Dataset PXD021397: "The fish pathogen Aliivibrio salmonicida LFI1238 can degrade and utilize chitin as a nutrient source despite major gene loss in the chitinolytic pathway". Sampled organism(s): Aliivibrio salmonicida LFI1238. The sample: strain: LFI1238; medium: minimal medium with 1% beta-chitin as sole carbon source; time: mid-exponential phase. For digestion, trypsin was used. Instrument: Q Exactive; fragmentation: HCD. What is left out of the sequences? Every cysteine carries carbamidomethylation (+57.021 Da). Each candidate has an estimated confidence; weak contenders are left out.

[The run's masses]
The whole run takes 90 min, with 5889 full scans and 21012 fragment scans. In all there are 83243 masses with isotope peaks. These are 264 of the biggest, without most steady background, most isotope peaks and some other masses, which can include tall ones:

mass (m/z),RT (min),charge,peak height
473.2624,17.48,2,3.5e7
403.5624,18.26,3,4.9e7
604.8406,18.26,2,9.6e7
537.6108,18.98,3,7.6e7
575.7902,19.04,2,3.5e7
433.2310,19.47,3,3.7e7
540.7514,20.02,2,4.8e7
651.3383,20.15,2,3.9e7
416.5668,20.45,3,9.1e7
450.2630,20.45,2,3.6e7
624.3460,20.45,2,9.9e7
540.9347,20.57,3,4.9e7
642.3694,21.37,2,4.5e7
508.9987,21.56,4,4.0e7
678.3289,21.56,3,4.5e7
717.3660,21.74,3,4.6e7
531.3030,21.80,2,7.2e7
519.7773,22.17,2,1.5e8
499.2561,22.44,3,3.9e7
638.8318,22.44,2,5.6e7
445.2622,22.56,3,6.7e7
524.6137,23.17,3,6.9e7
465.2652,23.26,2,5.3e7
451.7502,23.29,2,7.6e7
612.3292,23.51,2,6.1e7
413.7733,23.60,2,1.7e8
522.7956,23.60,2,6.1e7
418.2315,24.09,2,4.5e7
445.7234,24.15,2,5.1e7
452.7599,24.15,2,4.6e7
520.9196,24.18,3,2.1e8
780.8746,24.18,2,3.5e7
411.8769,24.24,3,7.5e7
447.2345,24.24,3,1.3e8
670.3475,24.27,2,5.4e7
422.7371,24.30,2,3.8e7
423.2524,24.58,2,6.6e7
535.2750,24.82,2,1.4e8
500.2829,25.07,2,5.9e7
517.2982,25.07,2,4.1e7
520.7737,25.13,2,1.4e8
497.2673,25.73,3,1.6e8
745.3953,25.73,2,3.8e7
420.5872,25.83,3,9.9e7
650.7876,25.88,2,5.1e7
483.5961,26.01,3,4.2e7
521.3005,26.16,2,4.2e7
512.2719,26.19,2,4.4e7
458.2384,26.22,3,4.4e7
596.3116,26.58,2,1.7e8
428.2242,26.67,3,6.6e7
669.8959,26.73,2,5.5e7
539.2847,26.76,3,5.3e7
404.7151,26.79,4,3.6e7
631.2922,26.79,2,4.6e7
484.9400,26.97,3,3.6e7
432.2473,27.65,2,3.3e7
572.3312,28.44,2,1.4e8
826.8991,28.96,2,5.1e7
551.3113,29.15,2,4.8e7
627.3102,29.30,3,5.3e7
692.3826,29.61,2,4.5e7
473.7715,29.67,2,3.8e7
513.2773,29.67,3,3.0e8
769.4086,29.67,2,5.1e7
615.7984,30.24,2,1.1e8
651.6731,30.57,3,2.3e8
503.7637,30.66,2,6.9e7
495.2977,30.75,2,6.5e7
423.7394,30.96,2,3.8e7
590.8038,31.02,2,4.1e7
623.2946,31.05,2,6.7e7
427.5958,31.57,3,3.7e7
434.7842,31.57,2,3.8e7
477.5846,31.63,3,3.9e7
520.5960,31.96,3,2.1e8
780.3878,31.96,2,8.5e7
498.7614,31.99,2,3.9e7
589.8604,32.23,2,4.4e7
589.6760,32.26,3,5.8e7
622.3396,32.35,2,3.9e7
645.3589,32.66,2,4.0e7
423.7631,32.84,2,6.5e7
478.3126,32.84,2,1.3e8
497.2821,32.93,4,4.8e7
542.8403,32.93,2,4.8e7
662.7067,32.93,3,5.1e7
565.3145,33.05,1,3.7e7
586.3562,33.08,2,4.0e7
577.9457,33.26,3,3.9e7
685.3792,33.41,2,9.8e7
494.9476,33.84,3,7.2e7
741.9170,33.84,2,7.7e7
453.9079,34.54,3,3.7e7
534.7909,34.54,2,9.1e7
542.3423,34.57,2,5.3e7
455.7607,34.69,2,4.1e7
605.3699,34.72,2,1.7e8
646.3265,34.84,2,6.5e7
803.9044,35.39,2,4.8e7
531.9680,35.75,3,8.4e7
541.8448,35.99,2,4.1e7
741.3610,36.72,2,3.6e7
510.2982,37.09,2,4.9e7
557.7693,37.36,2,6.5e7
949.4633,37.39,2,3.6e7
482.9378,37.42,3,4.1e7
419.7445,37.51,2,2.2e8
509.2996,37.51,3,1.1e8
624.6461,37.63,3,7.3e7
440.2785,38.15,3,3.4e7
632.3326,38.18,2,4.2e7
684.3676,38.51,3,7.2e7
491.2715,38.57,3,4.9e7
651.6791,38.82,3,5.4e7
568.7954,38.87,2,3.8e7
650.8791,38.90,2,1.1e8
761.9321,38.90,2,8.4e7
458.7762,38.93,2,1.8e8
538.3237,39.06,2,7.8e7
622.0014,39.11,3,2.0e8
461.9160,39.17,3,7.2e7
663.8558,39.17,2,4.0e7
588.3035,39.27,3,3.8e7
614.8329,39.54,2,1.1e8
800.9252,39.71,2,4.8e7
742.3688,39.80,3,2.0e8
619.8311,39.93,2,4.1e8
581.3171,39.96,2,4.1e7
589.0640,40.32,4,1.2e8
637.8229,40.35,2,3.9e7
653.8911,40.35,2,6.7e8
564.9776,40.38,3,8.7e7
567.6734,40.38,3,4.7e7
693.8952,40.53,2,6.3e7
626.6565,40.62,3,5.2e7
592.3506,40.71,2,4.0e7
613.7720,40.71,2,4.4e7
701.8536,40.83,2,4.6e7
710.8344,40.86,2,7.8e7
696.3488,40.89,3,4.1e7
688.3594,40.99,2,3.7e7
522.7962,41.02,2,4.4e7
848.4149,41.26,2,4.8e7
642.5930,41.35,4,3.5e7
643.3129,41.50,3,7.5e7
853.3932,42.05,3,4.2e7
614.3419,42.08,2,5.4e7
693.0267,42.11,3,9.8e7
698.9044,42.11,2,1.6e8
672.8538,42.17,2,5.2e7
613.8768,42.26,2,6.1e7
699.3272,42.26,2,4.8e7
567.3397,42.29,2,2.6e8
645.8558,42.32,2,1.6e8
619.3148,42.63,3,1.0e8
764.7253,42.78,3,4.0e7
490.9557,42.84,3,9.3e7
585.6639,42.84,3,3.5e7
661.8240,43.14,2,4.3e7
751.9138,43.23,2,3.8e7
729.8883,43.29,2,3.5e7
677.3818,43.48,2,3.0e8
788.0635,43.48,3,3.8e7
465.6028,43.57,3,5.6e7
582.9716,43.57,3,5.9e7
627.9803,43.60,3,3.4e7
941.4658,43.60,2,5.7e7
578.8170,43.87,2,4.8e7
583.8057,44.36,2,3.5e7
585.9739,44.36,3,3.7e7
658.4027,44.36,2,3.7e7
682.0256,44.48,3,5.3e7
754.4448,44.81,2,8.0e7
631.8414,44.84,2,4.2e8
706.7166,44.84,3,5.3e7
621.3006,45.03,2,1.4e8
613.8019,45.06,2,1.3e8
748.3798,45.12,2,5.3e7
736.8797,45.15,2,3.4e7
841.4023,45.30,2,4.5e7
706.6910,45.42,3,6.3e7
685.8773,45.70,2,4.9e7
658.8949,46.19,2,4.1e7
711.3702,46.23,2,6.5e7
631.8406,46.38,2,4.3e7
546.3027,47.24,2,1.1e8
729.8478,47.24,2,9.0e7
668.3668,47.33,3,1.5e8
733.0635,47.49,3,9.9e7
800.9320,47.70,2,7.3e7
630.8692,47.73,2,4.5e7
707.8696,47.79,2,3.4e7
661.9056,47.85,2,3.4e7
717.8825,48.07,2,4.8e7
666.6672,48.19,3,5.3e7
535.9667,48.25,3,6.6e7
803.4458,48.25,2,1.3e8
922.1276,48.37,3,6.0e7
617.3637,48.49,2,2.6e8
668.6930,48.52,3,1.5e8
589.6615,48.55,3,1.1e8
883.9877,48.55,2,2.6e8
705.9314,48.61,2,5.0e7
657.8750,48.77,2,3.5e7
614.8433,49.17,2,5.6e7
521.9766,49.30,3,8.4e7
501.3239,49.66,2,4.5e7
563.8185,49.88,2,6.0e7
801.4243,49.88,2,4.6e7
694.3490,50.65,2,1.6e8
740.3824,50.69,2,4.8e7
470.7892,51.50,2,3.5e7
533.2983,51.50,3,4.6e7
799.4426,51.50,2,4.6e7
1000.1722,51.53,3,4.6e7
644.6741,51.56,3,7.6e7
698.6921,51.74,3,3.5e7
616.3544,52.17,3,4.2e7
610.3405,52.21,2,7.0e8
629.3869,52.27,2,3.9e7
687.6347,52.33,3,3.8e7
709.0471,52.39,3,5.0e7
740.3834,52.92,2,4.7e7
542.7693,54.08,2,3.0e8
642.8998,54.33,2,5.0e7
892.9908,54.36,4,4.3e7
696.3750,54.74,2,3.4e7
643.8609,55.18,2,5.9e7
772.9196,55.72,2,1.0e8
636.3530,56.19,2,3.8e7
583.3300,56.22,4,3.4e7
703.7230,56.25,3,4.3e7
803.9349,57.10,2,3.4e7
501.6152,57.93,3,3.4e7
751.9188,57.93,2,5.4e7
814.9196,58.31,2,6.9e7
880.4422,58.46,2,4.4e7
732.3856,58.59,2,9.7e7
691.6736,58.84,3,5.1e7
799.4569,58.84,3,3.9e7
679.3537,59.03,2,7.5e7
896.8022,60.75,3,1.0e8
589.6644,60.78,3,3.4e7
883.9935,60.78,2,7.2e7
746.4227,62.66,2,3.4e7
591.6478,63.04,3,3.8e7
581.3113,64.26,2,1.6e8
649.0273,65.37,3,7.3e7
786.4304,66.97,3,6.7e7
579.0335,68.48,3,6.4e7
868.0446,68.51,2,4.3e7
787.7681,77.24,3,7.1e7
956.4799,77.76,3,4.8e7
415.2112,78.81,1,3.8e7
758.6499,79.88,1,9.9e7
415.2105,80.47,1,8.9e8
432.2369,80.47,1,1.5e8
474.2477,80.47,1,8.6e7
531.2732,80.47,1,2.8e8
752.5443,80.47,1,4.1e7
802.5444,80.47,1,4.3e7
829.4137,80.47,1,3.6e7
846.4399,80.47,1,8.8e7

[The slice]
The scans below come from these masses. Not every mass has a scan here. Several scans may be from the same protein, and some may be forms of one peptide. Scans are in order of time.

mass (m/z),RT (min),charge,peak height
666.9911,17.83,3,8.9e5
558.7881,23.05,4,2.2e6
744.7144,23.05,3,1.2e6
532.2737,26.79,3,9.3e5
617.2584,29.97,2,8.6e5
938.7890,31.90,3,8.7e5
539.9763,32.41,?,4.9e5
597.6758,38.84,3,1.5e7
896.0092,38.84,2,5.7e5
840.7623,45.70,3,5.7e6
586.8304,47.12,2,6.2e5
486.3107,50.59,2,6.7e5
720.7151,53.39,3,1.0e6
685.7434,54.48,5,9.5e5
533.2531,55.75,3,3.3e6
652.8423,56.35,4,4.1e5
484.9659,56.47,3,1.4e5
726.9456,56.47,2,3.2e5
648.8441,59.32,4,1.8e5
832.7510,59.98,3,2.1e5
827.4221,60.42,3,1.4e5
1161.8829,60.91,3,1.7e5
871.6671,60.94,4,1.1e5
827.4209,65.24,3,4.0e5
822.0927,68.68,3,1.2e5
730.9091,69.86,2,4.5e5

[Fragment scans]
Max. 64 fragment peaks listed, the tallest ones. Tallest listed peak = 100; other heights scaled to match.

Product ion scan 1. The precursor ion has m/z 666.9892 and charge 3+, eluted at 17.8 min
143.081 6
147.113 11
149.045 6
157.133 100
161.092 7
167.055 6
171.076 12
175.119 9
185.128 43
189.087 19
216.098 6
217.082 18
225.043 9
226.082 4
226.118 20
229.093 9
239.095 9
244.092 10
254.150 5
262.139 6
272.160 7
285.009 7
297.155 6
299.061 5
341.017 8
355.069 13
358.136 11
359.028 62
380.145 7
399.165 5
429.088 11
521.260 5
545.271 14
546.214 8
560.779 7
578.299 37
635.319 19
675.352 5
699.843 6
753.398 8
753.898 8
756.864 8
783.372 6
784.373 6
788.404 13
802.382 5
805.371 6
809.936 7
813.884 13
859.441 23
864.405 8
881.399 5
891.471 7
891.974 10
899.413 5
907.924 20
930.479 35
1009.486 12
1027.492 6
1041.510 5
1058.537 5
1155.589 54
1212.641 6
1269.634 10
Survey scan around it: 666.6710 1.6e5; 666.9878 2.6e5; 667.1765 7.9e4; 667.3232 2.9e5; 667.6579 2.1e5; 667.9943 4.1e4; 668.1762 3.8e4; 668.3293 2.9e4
Sequence: ALSTNNENPQAASRPWDK (strong)
Source protein: 3-oxoacyl-[acyl-carrier-protein] synthase 2 (fabF, B6EJ01)
What each peak is: a2 = 157.133, y10 = 1155.589, b2 = 185.128, y10++ = 578.299, y8 = 930.479, y7 = 859.441, y16++ = 907.924, internal PQ = 226.118, y11++ = 635.319, internal ST = 189.087, y4 = 545.271, y6 = 788.404, y14++ = 813.884, internal ST-H2O = 171.076, internal NNE = 358.136, y1 = 147.113, y11 = 1269.634, internal NE = 244.092, internal NN = 229.093, y13++ = 756.864, y15++ = 864.405, internal ST-CO = 161.092, b3 = 272.160, y12++ = 699.843, y3-NH3++ = 216.098, y2 = 262.139, internal PQA = 297.155, internal AA = 143.081, y14-NH3++ = 805.371, y9 = 1058.537, b3-H2O = 254.150, y16-NH3++ = 899.413, y9-NH3++ = 521.260, internal PWD = 399.165, y9-NH3 = 1041.510, internal NE-H2O = 226.082

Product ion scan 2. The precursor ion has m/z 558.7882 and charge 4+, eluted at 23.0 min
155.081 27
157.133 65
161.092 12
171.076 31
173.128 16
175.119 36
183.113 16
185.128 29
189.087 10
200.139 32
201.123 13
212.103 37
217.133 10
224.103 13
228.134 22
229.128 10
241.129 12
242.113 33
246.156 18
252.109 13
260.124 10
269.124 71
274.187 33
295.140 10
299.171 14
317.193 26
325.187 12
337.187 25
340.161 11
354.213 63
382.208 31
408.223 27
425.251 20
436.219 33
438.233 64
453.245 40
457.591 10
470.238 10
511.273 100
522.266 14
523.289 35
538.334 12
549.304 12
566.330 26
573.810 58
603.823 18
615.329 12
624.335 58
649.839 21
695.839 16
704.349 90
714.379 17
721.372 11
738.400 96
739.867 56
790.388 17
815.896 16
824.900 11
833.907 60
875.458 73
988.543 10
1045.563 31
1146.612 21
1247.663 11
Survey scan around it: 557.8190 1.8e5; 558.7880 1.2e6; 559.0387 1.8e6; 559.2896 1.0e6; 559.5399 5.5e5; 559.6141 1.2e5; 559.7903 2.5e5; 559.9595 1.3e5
Sequence: GPNIAISTACTTGLHNIGHAAR (very strong)
Source protein: 3-oxoacyl-[acyl-carrier-protein] synthase 2 (fabF, B6EJ01)
What each peak is: y5 = 511.273, y7 = 738.400, y13++ = 704.349, y8 = 875.458, b3 = 269.124, internal IA-CO = 157.133, y8++ = 438.233, a4 = 354.213, y16++ = 833.907, y11++ = 573.810, y12++ = 624.335, y14++ = 739.867, b5 = 453.245, internal PN = 212.103, y1 = 175.119, y10++ = 523.289, internal STA-H2O = 242.113, b5-NH3 = 436.219, internal NI-CO = 200.139, internal ST-H2O = 171.076, b4 = 382.208, y10 = 1045.563, internal IA = 185.128, b2 = 155.081, y3 = 317.193, b6 = 566.330, internal NI = 228.134, y11 = 1146.612, a5 = 425.251, y2 = 246.156, y15++ = 790.388, y13-NH3++ = 695.839, internal IS-H2O = 183.113, internal IS-CO = 173.128, internal NIA = 299.171, internal IS = 201.123, internal HN = 252.109, internal PNI = 325.187, a3 = 241.129, b6-NH3 = 549.304, a6 = 538.334, internal ST-CO = 161.092, y12-H2O++ = 615.329, y12 = 1247.663, y16-H2O++ = 824.900, y7-NH3 = 721.372, internal ST = 189.087, y9 = 988.543, internal STA = 260.124, y2-NH3 = 229.128

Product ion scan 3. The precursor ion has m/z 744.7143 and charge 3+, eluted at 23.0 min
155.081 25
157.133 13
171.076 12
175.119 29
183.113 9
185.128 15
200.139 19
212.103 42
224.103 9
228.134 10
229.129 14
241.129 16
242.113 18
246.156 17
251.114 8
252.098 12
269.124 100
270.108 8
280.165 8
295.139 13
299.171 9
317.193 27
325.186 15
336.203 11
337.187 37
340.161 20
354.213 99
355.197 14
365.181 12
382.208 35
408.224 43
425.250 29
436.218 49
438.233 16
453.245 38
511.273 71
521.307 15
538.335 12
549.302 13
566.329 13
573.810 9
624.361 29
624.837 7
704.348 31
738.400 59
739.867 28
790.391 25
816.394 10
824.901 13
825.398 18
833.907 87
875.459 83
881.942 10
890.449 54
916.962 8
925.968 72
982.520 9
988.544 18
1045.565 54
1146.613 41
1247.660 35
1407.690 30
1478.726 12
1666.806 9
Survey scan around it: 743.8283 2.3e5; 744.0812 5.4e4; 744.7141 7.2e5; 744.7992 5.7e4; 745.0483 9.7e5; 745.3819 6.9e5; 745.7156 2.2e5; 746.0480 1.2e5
Same neutral mass as scan 2, in a different charge state and at about the same time. Shared peaks include that scan's y10, y11, y11++, y12, y13++, y14++, y15++ and y16++.
Sequence: GPNIAISTACTTGLHNIGHAAR (very strong)
Source protein: 3-oxoacyl-[acyl-carrier-protein] synthase 2 (fabF, B6EJ01)
What each peak is: b3 = 269.124, a4 = 354.213, y16++ = 833.907, y8 = 875.459, y18++ = 925.968, y5 = 511.273, y7 = 738.400, y17++ = 890.449, y10 = 1045.565, b5-NH3 = 436.218, internal PN = 212.103, y11 = 1146.613, b5 = 453.245, y12 = 1247.660, b4 = 382.208, y13++ = 704.348, y13 = 1407.690, a5 = 425.250, y1 = 175.119, y6 = 624.361, y14++ = 739.867, y3 = 317.193, y15++ = 790.391, b2 = 155.081, internal NI-CO = 200.139, y9 = 988.544, y16-NH3++ = 825.398, y2 = 246.156, a3 = 241.129, y8++ = 438.233, internal IA = 185.128, internal PNI = 325.186, y2-NH3 = 229.129, b6-NH3 = 549.302, b6 = 566.329, internal IA-CO = 157.133, y16-H2O++ = 824.901, b3-NH3 = 252.098, y14 = 1478.726, b4-NH3 = 365.181, a6 = 538.335, internal NI = 228.134, y17-NH3++ = 881.942, internal NIA = 299.171, y11++ = 573.810, y16 = 1666.806, y18-H2O++ = 916.962, b3-H2O = 251.114

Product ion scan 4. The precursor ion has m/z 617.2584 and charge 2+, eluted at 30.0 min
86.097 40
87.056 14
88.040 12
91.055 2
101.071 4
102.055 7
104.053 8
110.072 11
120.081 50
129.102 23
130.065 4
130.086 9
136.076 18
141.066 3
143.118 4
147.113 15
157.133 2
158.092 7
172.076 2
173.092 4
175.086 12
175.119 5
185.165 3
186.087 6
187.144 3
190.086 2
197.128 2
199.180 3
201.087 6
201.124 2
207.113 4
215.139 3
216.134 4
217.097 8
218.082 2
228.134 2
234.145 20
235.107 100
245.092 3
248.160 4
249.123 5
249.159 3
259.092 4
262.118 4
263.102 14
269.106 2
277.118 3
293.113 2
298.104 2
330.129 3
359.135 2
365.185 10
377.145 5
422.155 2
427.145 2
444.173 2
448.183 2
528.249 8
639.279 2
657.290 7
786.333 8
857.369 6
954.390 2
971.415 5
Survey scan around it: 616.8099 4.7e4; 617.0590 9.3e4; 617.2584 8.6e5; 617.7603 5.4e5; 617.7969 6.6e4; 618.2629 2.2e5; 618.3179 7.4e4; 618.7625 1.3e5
Sequence: DFNAEEYMSK (very strong)
Source protein: 3-oxoacyl-[acyl-carrier-protein] synthase 2 (fabF, B6EJ01)
What each peak is: a2 = 235.107, imm F = 120.081, y1-H2O = 129.102, y2 = 234.145, imm Y = 136.076, y1 = 147.113, imm N = 87.056, b2 = 263.102, a1 = 88.040, y3 = 365.185, y1-NH3 = 130.086, y4 = 528.249, imm M = 104.053, y6 = 786.333, imm E = 102.055, internal NA-CO = 158.092, y5 = 657.290, internal NA = 186.087, internal AE = 201.087, y7 = 857.369, b3 = 377.145, y8 = 971.415, y2-H2O = 216.134, internal AE-CO = 173.092, internal FN = 262.118, internal EE = 259.092, b2-H2O = 245.092, internal AEE = 330.129, internal NAEE = 444.173, y8-NH3 = 954.390, internal EY = 293.113, b4 = 448.183, internal EEY = 422.155, y5-H2O = 639.279, b3-H2O = 359.135

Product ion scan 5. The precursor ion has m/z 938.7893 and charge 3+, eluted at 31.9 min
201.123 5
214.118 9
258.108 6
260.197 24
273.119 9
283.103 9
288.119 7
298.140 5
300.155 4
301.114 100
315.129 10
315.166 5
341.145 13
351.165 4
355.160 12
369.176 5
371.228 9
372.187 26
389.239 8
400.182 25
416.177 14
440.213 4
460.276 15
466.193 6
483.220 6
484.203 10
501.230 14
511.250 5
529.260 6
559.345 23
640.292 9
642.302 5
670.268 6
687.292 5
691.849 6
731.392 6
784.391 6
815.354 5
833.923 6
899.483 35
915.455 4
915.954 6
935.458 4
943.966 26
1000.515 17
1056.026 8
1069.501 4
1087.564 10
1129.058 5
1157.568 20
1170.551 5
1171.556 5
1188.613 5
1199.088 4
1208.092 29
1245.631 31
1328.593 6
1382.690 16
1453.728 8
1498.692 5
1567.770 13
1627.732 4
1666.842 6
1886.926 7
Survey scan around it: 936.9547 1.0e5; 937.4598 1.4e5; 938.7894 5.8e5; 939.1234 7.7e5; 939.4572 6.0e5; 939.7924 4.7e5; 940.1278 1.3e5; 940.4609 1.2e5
Sequence: DANVTGEQIGYVNAHGTSTPAGDVAEIK (very strong)
Source protein: 3-oxoacyl-[acyl-carrier-protein] synthase 2 (fabF, B6EJ01)
What each peak is: b3 = 301.114, y9 = 899.483, y13 = 1245.631, y24++ = 1208.092, y19++ = 943.966, a4 = 372.187, b4 = 400.182, y2 = 260.197, y5 = 559.345, y23++ = 1157.568, y14 = 1382.690, y4 = 460.276, internal TGEQ = 416.177, b5 = 501.230, internal PAGD = 341.145, y16 = 1567.770, internal GEQ = 315.129, b5-NH3 = 484.203, y11 = 1087.564, y3-H2O = 371.228, b3-H2O = 283.103, internal NV = 214.118, a3 = 273.119, y3 = 389.239, y21-NH3++ = 1056.026, y15 = 1453.728, y19 = 1886.926, internal TGE = 288.119, y7 = 731.392, internal EQ = 258.108, b5-H2O = 483.220, b7-NH3 = 670.268, y17 = 1666.842, y16++ = 784.391, y14++ = 691.849, y17++ = 833.923, y18++ isotope = 915.954, internal PAGDVA = 511.250, y12 = 1188.613, internal NVT = 315.166, b7 = 687.292, internal VT = 201.123, b8 = 815.354, y22++ = 1129.058, y24-H2O++ = 1199.088, internal PAGDV = 440.213, y19-NH3++ = 935.458, y18++ = 915.455, internal VAE = 300.155

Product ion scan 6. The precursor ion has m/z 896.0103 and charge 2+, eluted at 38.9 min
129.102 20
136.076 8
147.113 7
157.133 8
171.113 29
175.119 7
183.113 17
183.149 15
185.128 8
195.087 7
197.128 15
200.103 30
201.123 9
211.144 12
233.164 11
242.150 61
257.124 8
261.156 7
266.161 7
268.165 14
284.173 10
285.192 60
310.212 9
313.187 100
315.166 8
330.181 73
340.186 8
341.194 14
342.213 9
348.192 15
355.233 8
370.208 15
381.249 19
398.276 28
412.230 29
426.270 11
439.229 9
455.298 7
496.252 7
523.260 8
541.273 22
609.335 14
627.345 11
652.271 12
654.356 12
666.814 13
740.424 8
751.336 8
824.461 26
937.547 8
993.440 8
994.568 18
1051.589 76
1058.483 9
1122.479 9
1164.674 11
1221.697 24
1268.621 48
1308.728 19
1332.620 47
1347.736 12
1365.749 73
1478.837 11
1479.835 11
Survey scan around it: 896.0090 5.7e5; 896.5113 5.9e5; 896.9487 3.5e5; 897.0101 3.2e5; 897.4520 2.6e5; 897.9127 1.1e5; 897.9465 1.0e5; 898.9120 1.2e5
Sequence: IGAAIGSGIGGLGLIEAGHK (very strong)
Source protein: 3-oxoacyl-[acyl-carrier-protein] synthase 2 (fabF, B6EJ01)
What each peak is: b4 = 313.187, y11 = 1051.589, y15 = 1365.749, b3 = 242.150, a4 = 285.192, internal GAA = 200.103, b2 = 171.113, y4 = 412.230, a5 = 398.276, y8 = 824.461, y13 = 1221.697, y5 = 541.273, y1-H2O = 129.102, y14 = 1308.728, y10 = 994.568, b8-H2O = 609.335, y3 = 341.194, y6 = 654.356, y15-H2O = 1347.736, y12 = 1164.674, b5 = 426.270, y16 isotope = 1479.835, b8 = 627.345, y16 = 1478.837, y2 = 284.173, internal AI-CO = 157.133, internal IGSG = 315.166, internal AI = 185.128, y9 = 937.547, b9 = 740.424, y5-H2O = 523.260, y2-H2O = 266.161, y1 = 147.113, internal GH = 195.087
Probable second peptide in the scan: VTFLPIENQVSEM[Oxidation]NR [z=2] - y1 = 175.119, b2 = 201.123, b3 = 348.192, y5 = 652.271, y6 = 751.336, y8 = 993.440, y9 = 1122.479, y11 = 1332.620

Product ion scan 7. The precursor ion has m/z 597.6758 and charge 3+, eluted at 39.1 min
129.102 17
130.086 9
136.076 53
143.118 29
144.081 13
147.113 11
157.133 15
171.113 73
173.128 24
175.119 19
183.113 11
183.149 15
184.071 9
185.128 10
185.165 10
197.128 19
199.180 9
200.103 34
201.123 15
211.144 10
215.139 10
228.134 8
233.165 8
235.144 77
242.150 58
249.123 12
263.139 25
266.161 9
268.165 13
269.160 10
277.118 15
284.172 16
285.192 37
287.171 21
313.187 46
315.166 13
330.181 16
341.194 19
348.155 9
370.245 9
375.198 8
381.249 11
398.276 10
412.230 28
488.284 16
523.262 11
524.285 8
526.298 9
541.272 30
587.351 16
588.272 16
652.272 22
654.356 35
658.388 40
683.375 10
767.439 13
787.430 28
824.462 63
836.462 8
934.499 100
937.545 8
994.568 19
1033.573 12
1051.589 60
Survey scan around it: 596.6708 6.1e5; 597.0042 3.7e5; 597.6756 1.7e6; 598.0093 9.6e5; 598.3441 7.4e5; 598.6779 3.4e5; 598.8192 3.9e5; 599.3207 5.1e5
The same neutral mass as scan 6, in a different charge state and at about the same time. Shared peaks include scan 6's y3, y4, y5, y6, y8, y9, y10 and y11.
Sequence: IGAAIGSGIGGLGLIEAGHK (very strong)
Source protein: 3-oxoacyl-[acyl-carrier-protein] synthase 2 (fabF, B6EJ01)
What each peak is: b2 = 171.113, y8 = 824.462, y11 = 1051.589, b3 = 242.150, b4 = 313.187, a4 = 285.192, y6 = 654.356, internal GAA = 200.103, y5 = 541.272, a2 = 143.118, y4 = 412.230, y3 = 341.194, y10 = 994.568, y1-H2O = 129.102, y2 = 284.172, y7 = 767.439, internal IGSG = 315.166, y11-H2O = 1033.573, y1 = 147.113, y5-H2O = 523.262, y15++ = 683.375, y2-H2O = 266.161, y1-NH3 = 130.086, y11++ = 526.298, internal GIG = 228.134, y9 = 937.545, b11-H2O = 836.462

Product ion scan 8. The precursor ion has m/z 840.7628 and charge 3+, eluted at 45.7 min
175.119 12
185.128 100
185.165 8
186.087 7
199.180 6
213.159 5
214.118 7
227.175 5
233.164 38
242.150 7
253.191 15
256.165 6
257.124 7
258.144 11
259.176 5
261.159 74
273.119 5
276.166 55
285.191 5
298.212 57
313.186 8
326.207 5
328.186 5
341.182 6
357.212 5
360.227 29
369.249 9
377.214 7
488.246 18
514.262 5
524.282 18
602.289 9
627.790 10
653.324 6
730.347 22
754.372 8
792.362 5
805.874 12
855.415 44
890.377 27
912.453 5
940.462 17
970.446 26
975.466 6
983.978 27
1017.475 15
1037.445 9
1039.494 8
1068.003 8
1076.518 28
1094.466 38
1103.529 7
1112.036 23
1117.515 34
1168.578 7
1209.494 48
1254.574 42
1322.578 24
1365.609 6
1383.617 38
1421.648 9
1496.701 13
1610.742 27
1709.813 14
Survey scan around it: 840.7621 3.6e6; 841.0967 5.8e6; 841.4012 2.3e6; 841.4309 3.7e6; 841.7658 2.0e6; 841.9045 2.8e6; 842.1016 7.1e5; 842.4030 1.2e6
Sequence: ALLAGQSGIVNIEHFDTTEFTTR (very strong)
Source protein: 3-oxoacyl-[acyl-carrier-protein] synthase 2 (fabF, B6EJ01)
What each peak is: b2 = 185.128, b3 = 298.212, y2 = 276.166, y7 = 855.415, y10 = 1254.574, y11 = 1383.617, y9 = 1117.515, y19++ = 1076.518, y17++ = 983.978, y13 = 1610.742, y8 = 970.446, y20++ = 1112.036, y4 = 524.282, y16++ = 940.462, y14 = 1709.813, y12 = 1496.701, y13++ = 805.874, y1 = 175.119, internal SGI = 258.144, y10++ = 627.790, b4 = 369.249, internal IV-CO = 185.165, y19-NH3++ = 1068.003, y18-NH3++ = 1039.494, y6 = 754.372, y21++ = 1168.578, internal VN = 214.118, internal AGQ = 257.124, internal LAG = 242.150, y20-NH3++ = 1103.529, y3 = 377.214, internal GQ = 186.087, y11-H2O = 1365.609, y5 = 653.324, y17-NH3++ = 975.466, internal LL-CO = 199.180, internal LL = 227.175, internal SGIV = 357.212, internal IV = 213.159, internal GQS = 273.119
Probable second peptide in the scan: LFVIDGFCGANPDTR [z=2] - b2 = 261.159, b3 = 360.227, y4 = 488.246, y5 = 602.289, y7 = 730.347, y8 = 890.377, y9 = 1037.445, y10 = 1094.466, y11 = 1209.494, y12 = 1322.578, y13 = 1421.648

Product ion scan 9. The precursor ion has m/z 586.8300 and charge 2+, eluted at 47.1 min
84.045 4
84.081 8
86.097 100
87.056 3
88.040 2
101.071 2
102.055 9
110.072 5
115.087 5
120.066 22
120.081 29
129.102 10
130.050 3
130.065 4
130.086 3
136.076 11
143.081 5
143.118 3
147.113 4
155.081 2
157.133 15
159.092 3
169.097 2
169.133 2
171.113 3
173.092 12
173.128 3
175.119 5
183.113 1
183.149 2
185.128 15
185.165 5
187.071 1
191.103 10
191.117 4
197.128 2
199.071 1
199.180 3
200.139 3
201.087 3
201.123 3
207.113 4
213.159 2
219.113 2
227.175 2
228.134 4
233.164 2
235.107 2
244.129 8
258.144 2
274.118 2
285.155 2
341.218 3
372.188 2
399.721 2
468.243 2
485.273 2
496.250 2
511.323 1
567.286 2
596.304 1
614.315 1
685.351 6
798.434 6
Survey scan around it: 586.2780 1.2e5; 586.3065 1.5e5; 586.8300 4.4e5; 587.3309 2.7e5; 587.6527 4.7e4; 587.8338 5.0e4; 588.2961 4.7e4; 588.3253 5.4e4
Sequence: not identified

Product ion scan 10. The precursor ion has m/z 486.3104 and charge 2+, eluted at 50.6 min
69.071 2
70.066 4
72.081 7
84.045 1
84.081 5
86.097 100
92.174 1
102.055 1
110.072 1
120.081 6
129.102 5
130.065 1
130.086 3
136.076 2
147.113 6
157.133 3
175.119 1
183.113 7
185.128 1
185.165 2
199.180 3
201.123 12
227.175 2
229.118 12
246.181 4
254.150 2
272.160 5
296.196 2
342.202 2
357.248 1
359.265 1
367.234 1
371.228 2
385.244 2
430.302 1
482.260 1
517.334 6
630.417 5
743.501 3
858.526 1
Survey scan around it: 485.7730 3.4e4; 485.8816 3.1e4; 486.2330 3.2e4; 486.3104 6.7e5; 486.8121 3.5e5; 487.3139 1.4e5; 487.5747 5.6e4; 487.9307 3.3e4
Sequence: LDILSALVK (very strong)
Source protein: Uncharacterized protein (VSAL_p320_21, B6ET63)
What each peak is: imm L/I = 86.097, b2 = 229.118, a2 = 201.123, imm V = 72.081, y1 = 147.113, y5 = 517.334, internal LSA = 272.160, y1-H2O = 129.102, y6 = 630.417, imm K-NH3 = 84.081, y2 = 246.181, internal IL-CO = 199.180, y1-NH3 = 130.086, internal AL-CO = 157.133, y7 = 743.501, b3 = 342.202, internal ILSA = 385.244, internal IL = 227.175, internal LSA-H2O = 254.150, internal SALV = 371.228, internal AL = 185.128, y3 = 359.265, y8 = 858.526, y4 = 430.302

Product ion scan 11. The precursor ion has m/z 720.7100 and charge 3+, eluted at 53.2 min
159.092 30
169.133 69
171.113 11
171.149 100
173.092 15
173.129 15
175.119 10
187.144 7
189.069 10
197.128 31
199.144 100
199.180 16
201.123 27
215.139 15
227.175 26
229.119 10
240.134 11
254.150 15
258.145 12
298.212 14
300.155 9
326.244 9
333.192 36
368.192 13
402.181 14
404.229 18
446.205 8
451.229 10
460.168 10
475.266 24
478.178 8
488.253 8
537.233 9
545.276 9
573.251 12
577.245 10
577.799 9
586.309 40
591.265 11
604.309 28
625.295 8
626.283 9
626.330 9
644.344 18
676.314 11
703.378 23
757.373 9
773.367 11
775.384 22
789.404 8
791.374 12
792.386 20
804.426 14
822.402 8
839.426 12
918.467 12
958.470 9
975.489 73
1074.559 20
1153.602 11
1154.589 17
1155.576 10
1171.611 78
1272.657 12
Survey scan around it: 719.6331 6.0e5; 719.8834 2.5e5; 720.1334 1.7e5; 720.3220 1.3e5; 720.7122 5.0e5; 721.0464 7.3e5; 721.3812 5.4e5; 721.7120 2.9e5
Sequence: VVVTGMGMLTPVGNTVEAAWK (very strong)
Source protein: 3-oxoacyl-[acyl-carrier-protein] synthase 2 (fabF, B6EJ01)
What each peak is: b2 = 199.144, a2 = 171.149, y11 = 1171.611, y9 = 975.489, internal PV-CO = 169.133, y11++ = 586.309, y2 = 333.192, internal PV = 197.128, imm W = 159.092, y5 = 604.309, internal VT = 201.123, y4 = 475.266, y6 = 703.378, b8 = 775.384, y10 = 1074.559, y3 = 404.229, b7 = 644.344, y11-NH3 = 1154.589, internal LT = 215.139, internal PVG = 254.150, internal VT-CO = 173.129, b3 = 298.212, y7 = 804.426, internal PVGN = 368.192, internal VTG = 258.145, y12 = 1272.657, y8 = 918.467, internal VTG-H2O = 240.134, y11-H2O = 1153.602, y8-NH3++ = 451.229, internal VE = 229.119, internal GM = 189.069, internal VEA = 300.155, y11-NH3++ = 577.799, b8-H2O = 757.373, b7-H2O = 626.330, y9-NH3 = 958.470, y9++ = 488.253, internal LT-CO = 187.144

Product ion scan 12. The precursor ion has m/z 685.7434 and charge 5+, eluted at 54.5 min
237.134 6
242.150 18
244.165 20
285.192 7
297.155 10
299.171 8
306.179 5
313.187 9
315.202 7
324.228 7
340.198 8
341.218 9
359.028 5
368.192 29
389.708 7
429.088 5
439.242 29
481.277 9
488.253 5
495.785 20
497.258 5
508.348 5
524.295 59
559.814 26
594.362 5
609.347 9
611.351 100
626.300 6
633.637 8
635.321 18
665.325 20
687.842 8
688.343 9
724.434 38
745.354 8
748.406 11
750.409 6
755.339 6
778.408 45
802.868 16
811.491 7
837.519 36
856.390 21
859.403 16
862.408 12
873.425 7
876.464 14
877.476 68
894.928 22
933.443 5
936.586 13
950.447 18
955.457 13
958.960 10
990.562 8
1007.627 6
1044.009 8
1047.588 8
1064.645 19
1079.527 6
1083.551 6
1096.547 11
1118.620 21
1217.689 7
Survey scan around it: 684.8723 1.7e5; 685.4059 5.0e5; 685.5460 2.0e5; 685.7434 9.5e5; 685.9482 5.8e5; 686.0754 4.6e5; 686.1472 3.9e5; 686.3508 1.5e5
Sequence: KMDLFIQYGVAAGIQALDDSGFKVTEENAHR picked at isotope +1 (very strong)
Source protein: 3-oxoacyl-[acyl-carrier-protein] synthase 2 (fabF, B6EJ01)
What each peak is: y16++ = 894.928, y7 = 856.390, b5 = 635.321, y17-NH3++ = 950.447, internal VAA = 242.150, y14++ = 802.868, y15++ = 859.403, b7 = 876.464, y8 = 955.457, b6 = 748.406, b9 = 1096.547, y17++ = 958.960, y12++ isotope = 688.343, internal IQA = 313.187, y12++ = 687.842, y19++ = 1044.009, internal GIQ = 299.171, y13++ = 745.354, y9 = 1083.551, y5 = 626.300, y6 = 755.339, y20++ = 1079.527, b4 = 488.253, y4 = 497.258

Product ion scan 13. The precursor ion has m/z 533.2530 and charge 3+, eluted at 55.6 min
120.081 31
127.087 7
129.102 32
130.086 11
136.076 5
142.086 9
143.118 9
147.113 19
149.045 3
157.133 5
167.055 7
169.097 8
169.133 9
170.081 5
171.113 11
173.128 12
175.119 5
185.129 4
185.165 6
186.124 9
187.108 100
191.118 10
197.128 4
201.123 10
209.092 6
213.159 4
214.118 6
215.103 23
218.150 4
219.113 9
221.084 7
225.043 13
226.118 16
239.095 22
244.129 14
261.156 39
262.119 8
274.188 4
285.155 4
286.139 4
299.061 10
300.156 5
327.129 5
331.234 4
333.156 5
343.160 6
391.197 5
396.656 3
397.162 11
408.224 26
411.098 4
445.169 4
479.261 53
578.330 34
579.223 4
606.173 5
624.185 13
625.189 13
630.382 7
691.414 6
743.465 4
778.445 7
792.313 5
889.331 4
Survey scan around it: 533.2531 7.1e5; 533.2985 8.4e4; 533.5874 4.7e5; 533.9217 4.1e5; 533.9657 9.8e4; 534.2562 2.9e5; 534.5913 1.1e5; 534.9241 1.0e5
Sequence: no peptide assigned

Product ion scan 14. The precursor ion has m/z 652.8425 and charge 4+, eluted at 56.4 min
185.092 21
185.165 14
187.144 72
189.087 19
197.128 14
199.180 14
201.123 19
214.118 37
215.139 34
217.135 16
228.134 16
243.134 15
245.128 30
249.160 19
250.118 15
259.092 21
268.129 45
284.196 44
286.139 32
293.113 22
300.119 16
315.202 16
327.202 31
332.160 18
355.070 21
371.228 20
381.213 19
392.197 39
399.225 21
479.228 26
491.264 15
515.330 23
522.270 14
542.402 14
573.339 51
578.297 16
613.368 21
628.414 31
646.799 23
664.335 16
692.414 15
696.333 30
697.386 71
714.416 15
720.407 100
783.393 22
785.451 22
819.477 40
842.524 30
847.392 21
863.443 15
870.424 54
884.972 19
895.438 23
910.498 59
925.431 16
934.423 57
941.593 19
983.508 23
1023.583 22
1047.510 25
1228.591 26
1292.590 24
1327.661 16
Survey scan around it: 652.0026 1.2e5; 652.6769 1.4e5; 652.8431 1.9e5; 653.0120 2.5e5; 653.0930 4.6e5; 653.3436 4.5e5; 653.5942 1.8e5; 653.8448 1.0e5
Sequence: KISPFFVPSTIVNMISGHMSIM[Oxidation]R (moderate); else KISPFFVPSTIVNMISGHM[Oxidation]SIMR (very weak)
The peaks do not settle the modification site.
Source protein: 3-oxoacyl-[acyl-carrier-protein] synthase 2 (fabF, B6EJ01)
What each peak is (first sequence): b6 = 720.407, y8 = 934.423, y8-CH4SO = 870.424, b5 = 573.339, internal PST-H2O = 268.129, b7 = 819.477, internal PFF = 392.197, internal PST = 286.139, internal IVN = 327.202, y12++ = 696.333, internal SPFF = 479.228, y11-CH4SO = 1228.591, y9 = 1047.510, y11 = 1292.590, y9-CH4SO = 983.508, y11++ = 646.799, y16++ = 895.438, y7-CH4SO = 783.393, internal PSTI = 399.225, y7 = 847.392, internal SPF = 332.160, y12-CH4SO++ = 664.335, y12-CH4SO = 1327.661, a6 = 692.414, y16-CH4SO++ = 863.443, internal PFFV = 491.264, y4 = 522.270

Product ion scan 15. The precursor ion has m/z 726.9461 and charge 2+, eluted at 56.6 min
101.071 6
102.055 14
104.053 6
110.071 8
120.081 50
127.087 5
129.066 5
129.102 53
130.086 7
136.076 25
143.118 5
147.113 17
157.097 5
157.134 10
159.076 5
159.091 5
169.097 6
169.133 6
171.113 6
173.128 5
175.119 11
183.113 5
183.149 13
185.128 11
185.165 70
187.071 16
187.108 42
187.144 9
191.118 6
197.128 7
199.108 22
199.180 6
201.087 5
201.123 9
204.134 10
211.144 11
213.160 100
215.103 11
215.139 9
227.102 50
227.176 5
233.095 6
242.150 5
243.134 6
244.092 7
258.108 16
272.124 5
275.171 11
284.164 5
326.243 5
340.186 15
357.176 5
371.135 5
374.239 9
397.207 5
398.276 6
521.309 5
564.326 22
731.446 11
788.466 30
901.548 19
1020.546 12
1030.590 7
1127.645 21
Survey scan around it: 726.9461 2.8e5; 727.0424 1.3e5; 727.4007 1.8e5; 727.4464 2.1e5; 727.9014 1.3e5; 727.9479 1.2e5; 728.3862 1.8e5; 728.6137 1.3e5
Sequence: VILPEIGPLFVAGK (very strong)
Source protein: Polysaccharide biosynthesis/export protein (VSAL_II0310, B6EQT6)
What each peak is: b2 = 213.160, a2 = 185.165, y1-H2O = 129.102, imm F = 120.081, internal PE = 227.102, y2-NH3 = 187.108, y8 = 788.466, y11++ = 564.326, internal PE-CO = 199.108, y11 = 1127.645, y9 = 901.548, y1 = 147.113, internal LPE = 340.186, imm E = 102.055, internal LP-CO = 183.149, internal LP = 211.144, y3 = 275.171, y7 = 731.446, y2 = 204.134, y4 = 374.239, internal EI-CO = 215.139, y10 = 1030.590, y1-NH3 = 130.086, internal IL-CO = 199.180, internal AG-CO = 101.071, internal EI = 243.134, internal IG = 171.113, internal PEIG = 397.207, internal IL = 227.176, internal IG-CO = 143.118, b3 = 326.243, internal AG = 129.066, y5 = 521.309

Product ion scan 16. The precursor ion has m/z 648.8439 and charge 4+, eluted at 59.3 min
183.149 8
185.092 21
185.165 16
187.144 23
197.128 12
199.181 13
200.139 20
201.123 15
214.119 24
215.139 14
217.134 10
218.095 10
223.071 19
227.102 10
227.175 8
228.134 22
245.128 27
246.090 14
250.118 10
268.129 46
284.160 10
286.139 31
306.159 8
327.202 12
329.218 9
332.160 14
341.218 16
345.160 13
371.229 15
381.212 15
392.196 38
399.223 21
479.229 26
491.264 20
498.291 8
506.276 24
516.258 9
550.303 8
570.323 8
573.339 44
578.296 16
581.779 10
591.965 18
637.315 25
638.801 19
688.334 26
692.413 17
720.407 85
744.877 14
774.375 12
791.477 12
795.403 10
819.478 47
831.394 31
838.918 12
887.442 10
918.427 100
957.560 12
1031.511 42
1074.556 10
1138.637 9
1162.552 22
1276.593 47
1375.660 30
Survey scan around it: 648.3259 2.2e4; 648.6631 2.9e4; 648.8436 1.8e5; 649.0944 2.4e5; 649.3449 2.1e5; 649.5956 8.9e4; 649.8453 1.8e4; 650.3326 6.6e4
Sequence: KISPFFVPSTIVNMISGHMSIMR (very strong)
Source protein: 3-oxoacyl-[acyl-carrier-protein] synthase 2 (fabF, B6EJ01)
What each peak is: y8 = 918.427, b6 = 720.407, y11 = 1276.593, b7 = 819.478, internal PST-H2O = 268.129, b5 = 573.339, y9 = 1031.511, internal PFF = 392.196, y7 = 831.394, internal PST = 286.139, y12 = 1375.660, y4-NH3++ = 245.128, y12++ = 688.334, internal SPFF = 479.229, y5 = 637.315, internal VN = 214.119, y4 = 506.276, internal TI-CO = 187.144, y10 = 1162.552, internal SP = 185.092, internal PSTI = 399.223, internal PFFV = 491.264, y11++ = 638.801, y16+++ = 591.965, a6 = 692.413, internal IS = 201.123, internal SPF = 332.160, y13++ = 744.877, internal TI = 215.139, internal NM = 246.090, internal VNM = 345.160, internal IVN = 327.202, a7 = 791.477, y15++ = 838.918, y6 = 774.375, internal VP = 197.128, y16++ = 887.442, y10++ = 581.779, y14++ = 795.403, internal NM-CO = 218.095, internal VPS = 284.160, b3 = 329.218, y9++ = 516.258, y2 = 306.159, internal PSTIV = 498.291

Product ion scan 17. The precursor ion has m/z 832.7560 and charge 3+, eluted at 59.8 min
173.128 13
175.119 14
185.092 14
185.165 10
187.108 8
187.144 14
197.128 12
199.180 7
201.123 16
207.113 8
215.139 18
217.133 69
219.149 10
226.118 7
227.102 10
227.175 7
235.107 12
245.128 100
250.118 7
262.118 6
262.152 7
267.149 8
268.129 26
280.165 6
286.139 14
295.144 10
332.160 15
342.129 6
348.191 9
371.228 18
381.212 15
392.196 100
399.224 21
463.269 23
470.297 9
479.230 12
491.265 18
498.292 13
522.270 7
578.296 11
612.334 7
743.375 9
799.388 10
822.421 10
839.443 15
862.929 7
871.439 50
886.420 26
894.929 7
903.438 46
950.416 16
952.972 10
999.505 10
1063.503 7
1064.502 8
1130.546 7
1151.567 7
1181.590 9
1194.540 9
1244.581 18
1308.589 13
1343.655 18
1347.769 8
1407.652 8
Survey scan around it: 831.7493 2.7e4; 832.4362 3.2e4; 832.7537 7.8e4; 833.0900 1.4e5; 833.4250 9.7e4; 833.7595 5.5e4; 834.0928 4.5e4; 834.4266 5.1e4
Sequence: ISPFFVPSTIVNMISGHM[Oxidation]SIM[Oxidation]R (strong)
Source protein: 3-oxoacyl-[acyl-carrier-protein] synthase 2 (fabF, B6EJ01)
What each peak is: y16-CH4SO++ = 871.439, y16++ = 903.438, y8-CH4SO = 886.420, y12-CH4SO = 1343.655, y11-CH4SO = 1244.581, y8 = 950.416, b2 = 201.123, y1 = 175.119, y11 = 1308.589, a2 = 173.128, y17++ = 952.972, y9-CH4SO = 999.505, y7-CH4SO = 799.388, y10 = 1194.540, y12 = 1407.652, y9 isotope = 1064.502, y4 = 522.270, y9 = 1063.503, y10-CH4SO = 1130.546, y16-NH3++ = 894.929, b3-H2O = 280.165

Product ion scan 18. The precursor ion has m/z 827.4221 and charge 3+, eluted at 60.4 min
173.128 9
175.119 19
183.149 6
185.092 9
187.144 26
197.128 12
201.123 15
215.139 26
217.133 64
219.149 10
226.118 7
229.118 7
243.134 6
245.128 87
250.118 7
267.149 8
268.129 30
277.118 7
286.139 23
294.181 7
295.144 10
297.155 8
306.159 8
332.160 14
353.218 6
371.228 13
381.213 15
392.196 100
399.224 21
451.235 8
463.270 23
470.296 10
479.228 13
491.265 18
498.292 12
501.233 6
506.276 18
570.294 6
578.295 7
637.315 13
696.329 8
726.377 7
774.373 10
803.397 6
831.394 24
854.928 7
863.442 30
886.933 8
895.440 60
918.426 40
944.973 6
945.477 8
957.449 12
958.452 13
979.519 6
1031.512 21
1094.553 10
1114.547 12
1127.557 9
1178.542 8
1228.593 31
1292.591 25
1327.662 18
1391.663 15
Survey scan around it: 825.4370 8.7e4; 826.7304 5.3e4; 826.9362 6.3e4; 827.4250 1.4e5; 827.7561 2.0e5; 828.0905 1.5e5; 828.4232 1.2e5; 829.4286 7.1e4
Against scan 17, this peptide measures about 16.00 Da lighter. Recurring here: that scan's b2 and y1. Shifted by that mass, divided by the ion's charge: scan 17's y4 to 506.276, y10 to 1178.542, y11 to 1292.591, y12 to 1391.663, y16++ to 895.440.
Sequence: ISPFFVPSTIVNM[Oxidation]ISGHMSIMR (very strong)
Source protein: 3-oxoacyl-[acyl-carrier-protein] synthase 2 (fabF, B6EJ01)
What each peak is: internal PFF = 392.196, y4-NH3++ = 245.128, y16++ = 895.440, y8 = 918.426, y11-CH4SO = 1228.593, internal PST-H2O = 268.129, y16-CH4SO++ = 863.442, y11 = 1292.591, y7 = 831.394, internal PST = 286.139, y9 = 1031.512, internal PSTI = 399.224, y1 = 175.119, y12-CH4SO = 1327.662, internal PFFV = 491.265, y4 = 506.276, y12 = 1391.663, b2 = 201.123, internal SPF = 332.160, y5 = 637.315, internal SPFF = 479.228, y10-CH4SO = 1114.547, internal PSTIV = 498.292, y6 = 774.373, a2 = 173.128, y10 = 1178.542, y12++ = 696.329, y16-NH3++ = 886.933, y2 = 306.159, y17++ isotope = 945.477, y17++ = 944.973, y14++ = 803.397

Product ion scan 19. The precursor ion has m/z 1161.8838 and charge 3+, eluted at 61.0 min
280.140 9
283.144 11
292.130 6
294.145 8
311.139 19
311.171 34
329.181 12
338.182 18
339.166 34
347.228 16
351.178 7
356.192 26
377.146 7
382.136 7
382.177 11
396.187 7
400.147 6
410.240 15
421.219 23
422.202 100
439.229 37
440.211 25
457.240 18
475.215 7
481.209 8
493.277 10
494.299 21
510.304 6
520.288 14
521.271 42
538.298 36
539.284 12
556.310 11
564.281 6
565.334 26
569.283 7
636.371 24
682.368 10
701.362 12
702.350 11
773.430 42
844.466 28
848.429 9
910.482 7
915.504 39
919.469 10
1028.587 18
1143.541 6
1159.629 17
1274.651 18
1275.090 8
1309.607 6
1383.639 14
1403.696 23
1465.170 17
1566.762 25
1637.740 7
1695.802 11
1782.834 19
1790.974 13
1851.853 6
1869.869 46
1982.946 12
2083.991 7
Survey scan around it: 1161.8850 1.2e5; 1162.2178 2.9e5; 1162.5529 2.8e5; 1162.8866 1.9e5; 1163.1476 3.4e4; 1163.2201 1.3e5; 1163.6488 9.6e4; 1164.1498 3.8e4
Sequence: QVQTVYFAFDNSTISSEYEDMLAAHAAFLSK (very strong)
Source protein: Peptidoglycan-associated lipoprotein (pal, B6EGK4)
What each peak is: y17 = 1869.869, y7 = 773.430, y9 = 915.504, b4-H2O = 439.229, b5-H2O = 538.298, internal VQT-H2O = 311.171, b3-NH3 = 339.166, y8 = 844.466, y5 = 565.334, b3 = 356.192, b4-NH3 = 440.211, y14 = 1566.762, y6 = 636.371, y13 = 1403.696, y4 = 494.299, internal YF = 311.139, y16 = 1782.834, b3-H2O = 338.182, y12 = 1274.651, b4 = 457.240, y10 = 1028.587, y11 = 1159.629, y3 = 347.228, b6-H2O = 701.362, internal VQT = 329.181, y18 = 1982.946, b5-NH3 = 539.284, internal YF-CO = 283.144, y15 = 1695.802, b5 = 556.310, internal YFA = 382.177, y13++ = 702.350, b8-H2O = 919.469, internal AAH = 280.140, b7-H2O = 848.429, internal FAFD = 481.209, internal FDN = 377.146, internal AAHA = 351.178, y19 = 2083.991, y24++ = 1309.607, y17-H2O = 1851.853

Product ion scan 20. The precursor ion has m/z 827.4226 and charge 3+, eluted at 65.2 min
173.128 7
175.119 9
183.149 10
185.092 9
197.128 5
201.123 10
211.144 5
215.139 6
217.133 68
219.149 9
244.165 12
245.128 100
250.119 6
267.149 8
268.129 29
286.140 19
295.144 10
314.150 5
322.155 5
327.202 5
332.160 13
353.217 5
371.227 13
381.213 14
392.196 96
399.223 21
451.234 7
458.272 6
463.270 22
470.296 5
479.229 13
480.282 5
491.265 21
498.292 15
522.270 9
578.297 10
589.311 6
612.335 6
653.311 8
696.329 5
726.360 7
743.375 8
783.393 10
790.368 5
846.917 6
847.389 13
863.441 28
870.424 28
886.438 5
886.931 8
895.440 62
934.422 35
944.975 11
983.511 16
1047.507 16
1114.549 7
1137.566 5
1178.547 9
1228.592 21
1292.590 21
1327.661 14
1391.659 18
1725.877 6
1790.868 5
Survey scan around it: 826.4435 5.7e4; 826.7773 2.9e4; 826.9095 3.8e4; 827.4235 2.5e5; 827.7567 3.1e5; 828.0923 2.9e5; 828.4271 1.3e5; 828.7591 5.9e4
Same precursor as scan 18, but 5 min later. A modification may sit on another residue here, which would move the fragments between the two sites. Shared peaks include that scan's b2, y1, y10, y11, y12, y12++, y16++ and y17++.
Sequence: ISPFFVPSTIVNMISGHMSIM[Oxidation]R (very strong)
Source protein: 3-oxoacyl-[acyl-carrier-protein] synthase 2 (fabF, B6EJ01)
What each peak is: internal PFF = 392.196, y16++ = 895.440, y8 = 934.422, internal PST-H2O = 268.129, y16-CH4SO++ = 863.441, y8-CH4SO = 870.424, y11-CH4SO = 1228.592, internal PFFV = 491.265, y11 = 1292.590, internal PSTI = 399.223, internal PST = 286.140, y12 = 1391.659, y9-CH4SO = 983.511, y9 = 1047.507, internal PSTIV = 498.292, y12-CH4SO = 1327.661, y7 = 847.389, internal SPF = 332.160, internal SPFF = 479.229, y17++ = 944.975, b2 = 201.123, y7-CH4SO = 783.393, y4 = 522.270, y10 = 1178.547, y1 = 175.119, y16-NH3++ = 886.931, y5 = 653.311, y10-CH4SO = 1114.549, a2 = 173.128, y4-CH4SO = 458.272, internal PSTIVN = 612.335, y15++ = 846.917, y5-CH4SO = 589.311, y16-CH4SO = 1725.877, y6 = 790.368, internal SPF-H2O = 314.150, y2 = 322.155, y12++ = 696.329, y16-H2O++ = 886.438, internal IVN = 327.202

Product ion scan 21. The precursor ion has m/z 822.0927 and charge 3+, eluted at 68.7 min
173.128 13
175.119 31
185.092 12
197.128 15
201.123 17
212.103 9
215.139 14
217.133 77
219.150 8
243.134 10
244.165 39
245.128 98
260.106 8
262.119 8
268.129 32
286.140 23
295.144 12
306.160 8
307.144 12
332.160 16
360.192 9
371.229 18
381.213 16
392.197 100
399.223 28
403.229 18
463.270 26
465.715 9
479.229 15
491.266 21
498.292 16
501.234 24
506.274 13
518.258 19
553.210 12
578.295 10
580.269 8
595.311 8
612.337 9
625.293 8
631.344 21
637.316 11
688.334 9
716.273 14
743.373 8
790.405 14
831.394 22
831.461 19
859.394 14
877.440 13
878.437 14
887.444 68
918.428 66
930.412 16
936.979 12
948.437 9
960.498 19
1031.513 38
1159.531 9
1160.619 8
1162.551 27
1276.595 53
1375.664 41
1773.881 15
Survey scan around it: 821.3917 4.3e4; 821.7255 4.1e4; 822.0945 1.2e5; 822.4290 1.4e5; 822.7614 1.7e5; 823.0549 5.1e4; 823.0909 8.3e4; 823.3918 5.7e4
Against scan 18, this peptide measures about 15.99 Da lighter. Shared peaks include that scan's b2, y1, y2, y4, y5, y7, y8 and y9. Moved by the same mass, divided by the ion's charge: that scan's y10 to 1162.551, y11 to 1276.595, y12 to 1375.664, y12++ to 688.334, y16++ to 887.444.
Sequence: ISPFFVPSTIVNMISGHMSIMR (very strong)
Source protein: 3-oxoacyl-[acyl-carrier-protein] synthase 2 (fabF, B6EJ01)
What each peak is: internal PFF = 392.197, y4-NH3++ = 245.128, y16++ = 887.444, y8 = 918.428, y11 = 1276.595, y12 = 1375.664, y9 = 1031.513, internal PST-H2O = 268.129, y1 = 175.119, internal PSTI = 399.223, y10 = 1162.551, internal PST = 286.140, y7 = 831.394, internal PFFV = 491.266, b2 = 201.123, internal SPF = 332.160, internal PSTIV = 498.292, internal SPFF = 479.229, y16 = 1773.881, internal VP = 197.128, internal TI = 215.139, y16-H2O++ = 878.437, a2 = 173.128, y4 = 506.274, internal FF = 295.144, internal SP = 185.092, y17++ = 936.979, y5 = 637.316, y12++ = 688.334, internal PSTIVN = 612.337, y2 = 306.160

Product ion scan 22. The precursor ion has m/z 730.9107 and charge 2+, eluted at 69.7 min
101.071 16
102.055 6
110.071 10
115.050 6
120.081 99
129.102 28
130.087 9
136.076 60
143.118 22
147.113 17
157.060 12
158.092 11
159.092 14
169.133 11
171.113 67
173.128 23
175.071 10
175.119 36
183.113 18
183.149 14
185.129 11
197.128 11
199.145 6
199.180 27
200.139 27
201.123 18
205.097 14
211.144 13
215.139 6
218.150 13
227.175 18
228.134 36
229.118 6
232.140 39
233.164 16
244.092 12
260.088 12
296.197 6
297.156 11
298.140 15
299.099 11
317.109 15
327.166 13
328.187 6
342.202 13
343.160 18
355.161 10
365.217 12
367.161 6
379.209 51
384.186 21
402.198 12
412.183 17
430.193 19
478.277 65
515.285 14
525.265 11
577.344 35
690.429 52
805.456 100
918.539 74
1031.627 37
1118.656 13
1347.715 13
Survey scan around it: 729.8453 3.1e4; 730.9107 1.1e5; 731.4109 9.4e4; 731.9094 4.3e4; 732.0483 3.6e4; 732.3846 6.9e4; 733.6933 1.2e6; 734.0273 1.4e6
Sequence: unassigned

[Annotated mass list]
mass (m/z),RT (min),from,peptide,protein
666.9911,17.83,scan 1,ALSTNNENPQAASRPWDK,fabF
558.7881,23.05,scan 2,GPNIAISTACTTGLHNIGHAAR,fabF
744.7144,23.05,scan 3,GPNIAISTACTTGLHNIGHAAR,fabF
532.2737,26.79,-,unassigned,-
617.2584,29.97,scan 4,DFNAEEYMSK,fabF
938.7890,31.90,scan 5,DANVTGEQIGYVNAHGTSTPAGDVAEIK,fabF
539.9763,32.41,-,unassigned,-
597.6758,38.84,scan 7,IGAAIGSGIGGLGLIEAGHK,fabF
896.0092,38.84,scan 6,IGAAIGSGIGGLGLIEAGHK,fabF
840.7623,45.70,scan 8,ALLAGQSGIVNIEHFDTTEFTTR,fabF
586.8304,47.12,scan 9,unassigned,-
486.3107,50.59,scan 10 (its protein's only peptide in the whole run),LDILSALVK,Uncharacterized protein (B6ET63) (rests on one peptide)
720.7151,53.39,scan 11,VVVTGMGMLTPVGNTVEAAWK,fabF
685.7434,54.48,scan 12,KMDLFIQYGVAAGIQALDDSGFKVTEENAHR picked at isotope +1,fabF
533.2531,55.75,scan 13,unassigned,-
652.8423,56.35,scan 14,KISPFFVPSTIVNMISGHMSIM[Oxidation]R (site uncertain),fabF
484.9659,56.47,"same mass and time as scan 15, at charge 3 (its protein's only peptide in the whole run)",VILPEIGPLFVAGK,Polysaccharide biosynthesis/export protein (B6EQT6) (rests on one peptide)
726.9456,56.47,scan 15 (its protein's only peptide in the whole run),VILPEIGPLFVAGK,Polysaccharide biosynthesis/export protein (B6EQT6) (rests on one peptide)
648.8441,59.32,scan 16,KISPFFVPSTIVNMISGHMSIMR,fabF
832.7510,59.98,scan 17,ISPFFVPSTIVNMISGHM[Oxidation]SIM[Oxidation]R,fabF
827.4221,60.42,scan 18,ISPFFVPSTIVNM[Oxidation]ISGHMSIMR,fabF
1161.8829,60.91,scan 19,QVQTVYFAFDNSTISSEYEDMLAAHAAFLSK,pal
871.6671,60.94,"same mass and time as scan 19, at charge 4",QVQTVYFAFDNSTISSEYEDMLAAHAAFLSK,pal
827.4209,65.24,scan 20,ISPFFVPSTIVNMISGHMSIM[Oxidation]R,fabF
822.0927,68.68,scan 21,ISPFFVPSTIVNMISGHMSIMR,fabF
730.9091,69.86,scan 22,unassigned,-

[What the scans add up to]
- Scans 1, 2, 3, 4, 5, 6, 7, 8, 11, 12, 14, 16, 17, 18, 20 and 21: 10 peptides of 3-oxoacyl-[acyl-carrier-protein] synthase 2 (fabF, B6EJ01). These scans cover residues 6-49, 56-65, 70-120, 129-151, 155-176, 208-225 and 290-317 of its 413 residues.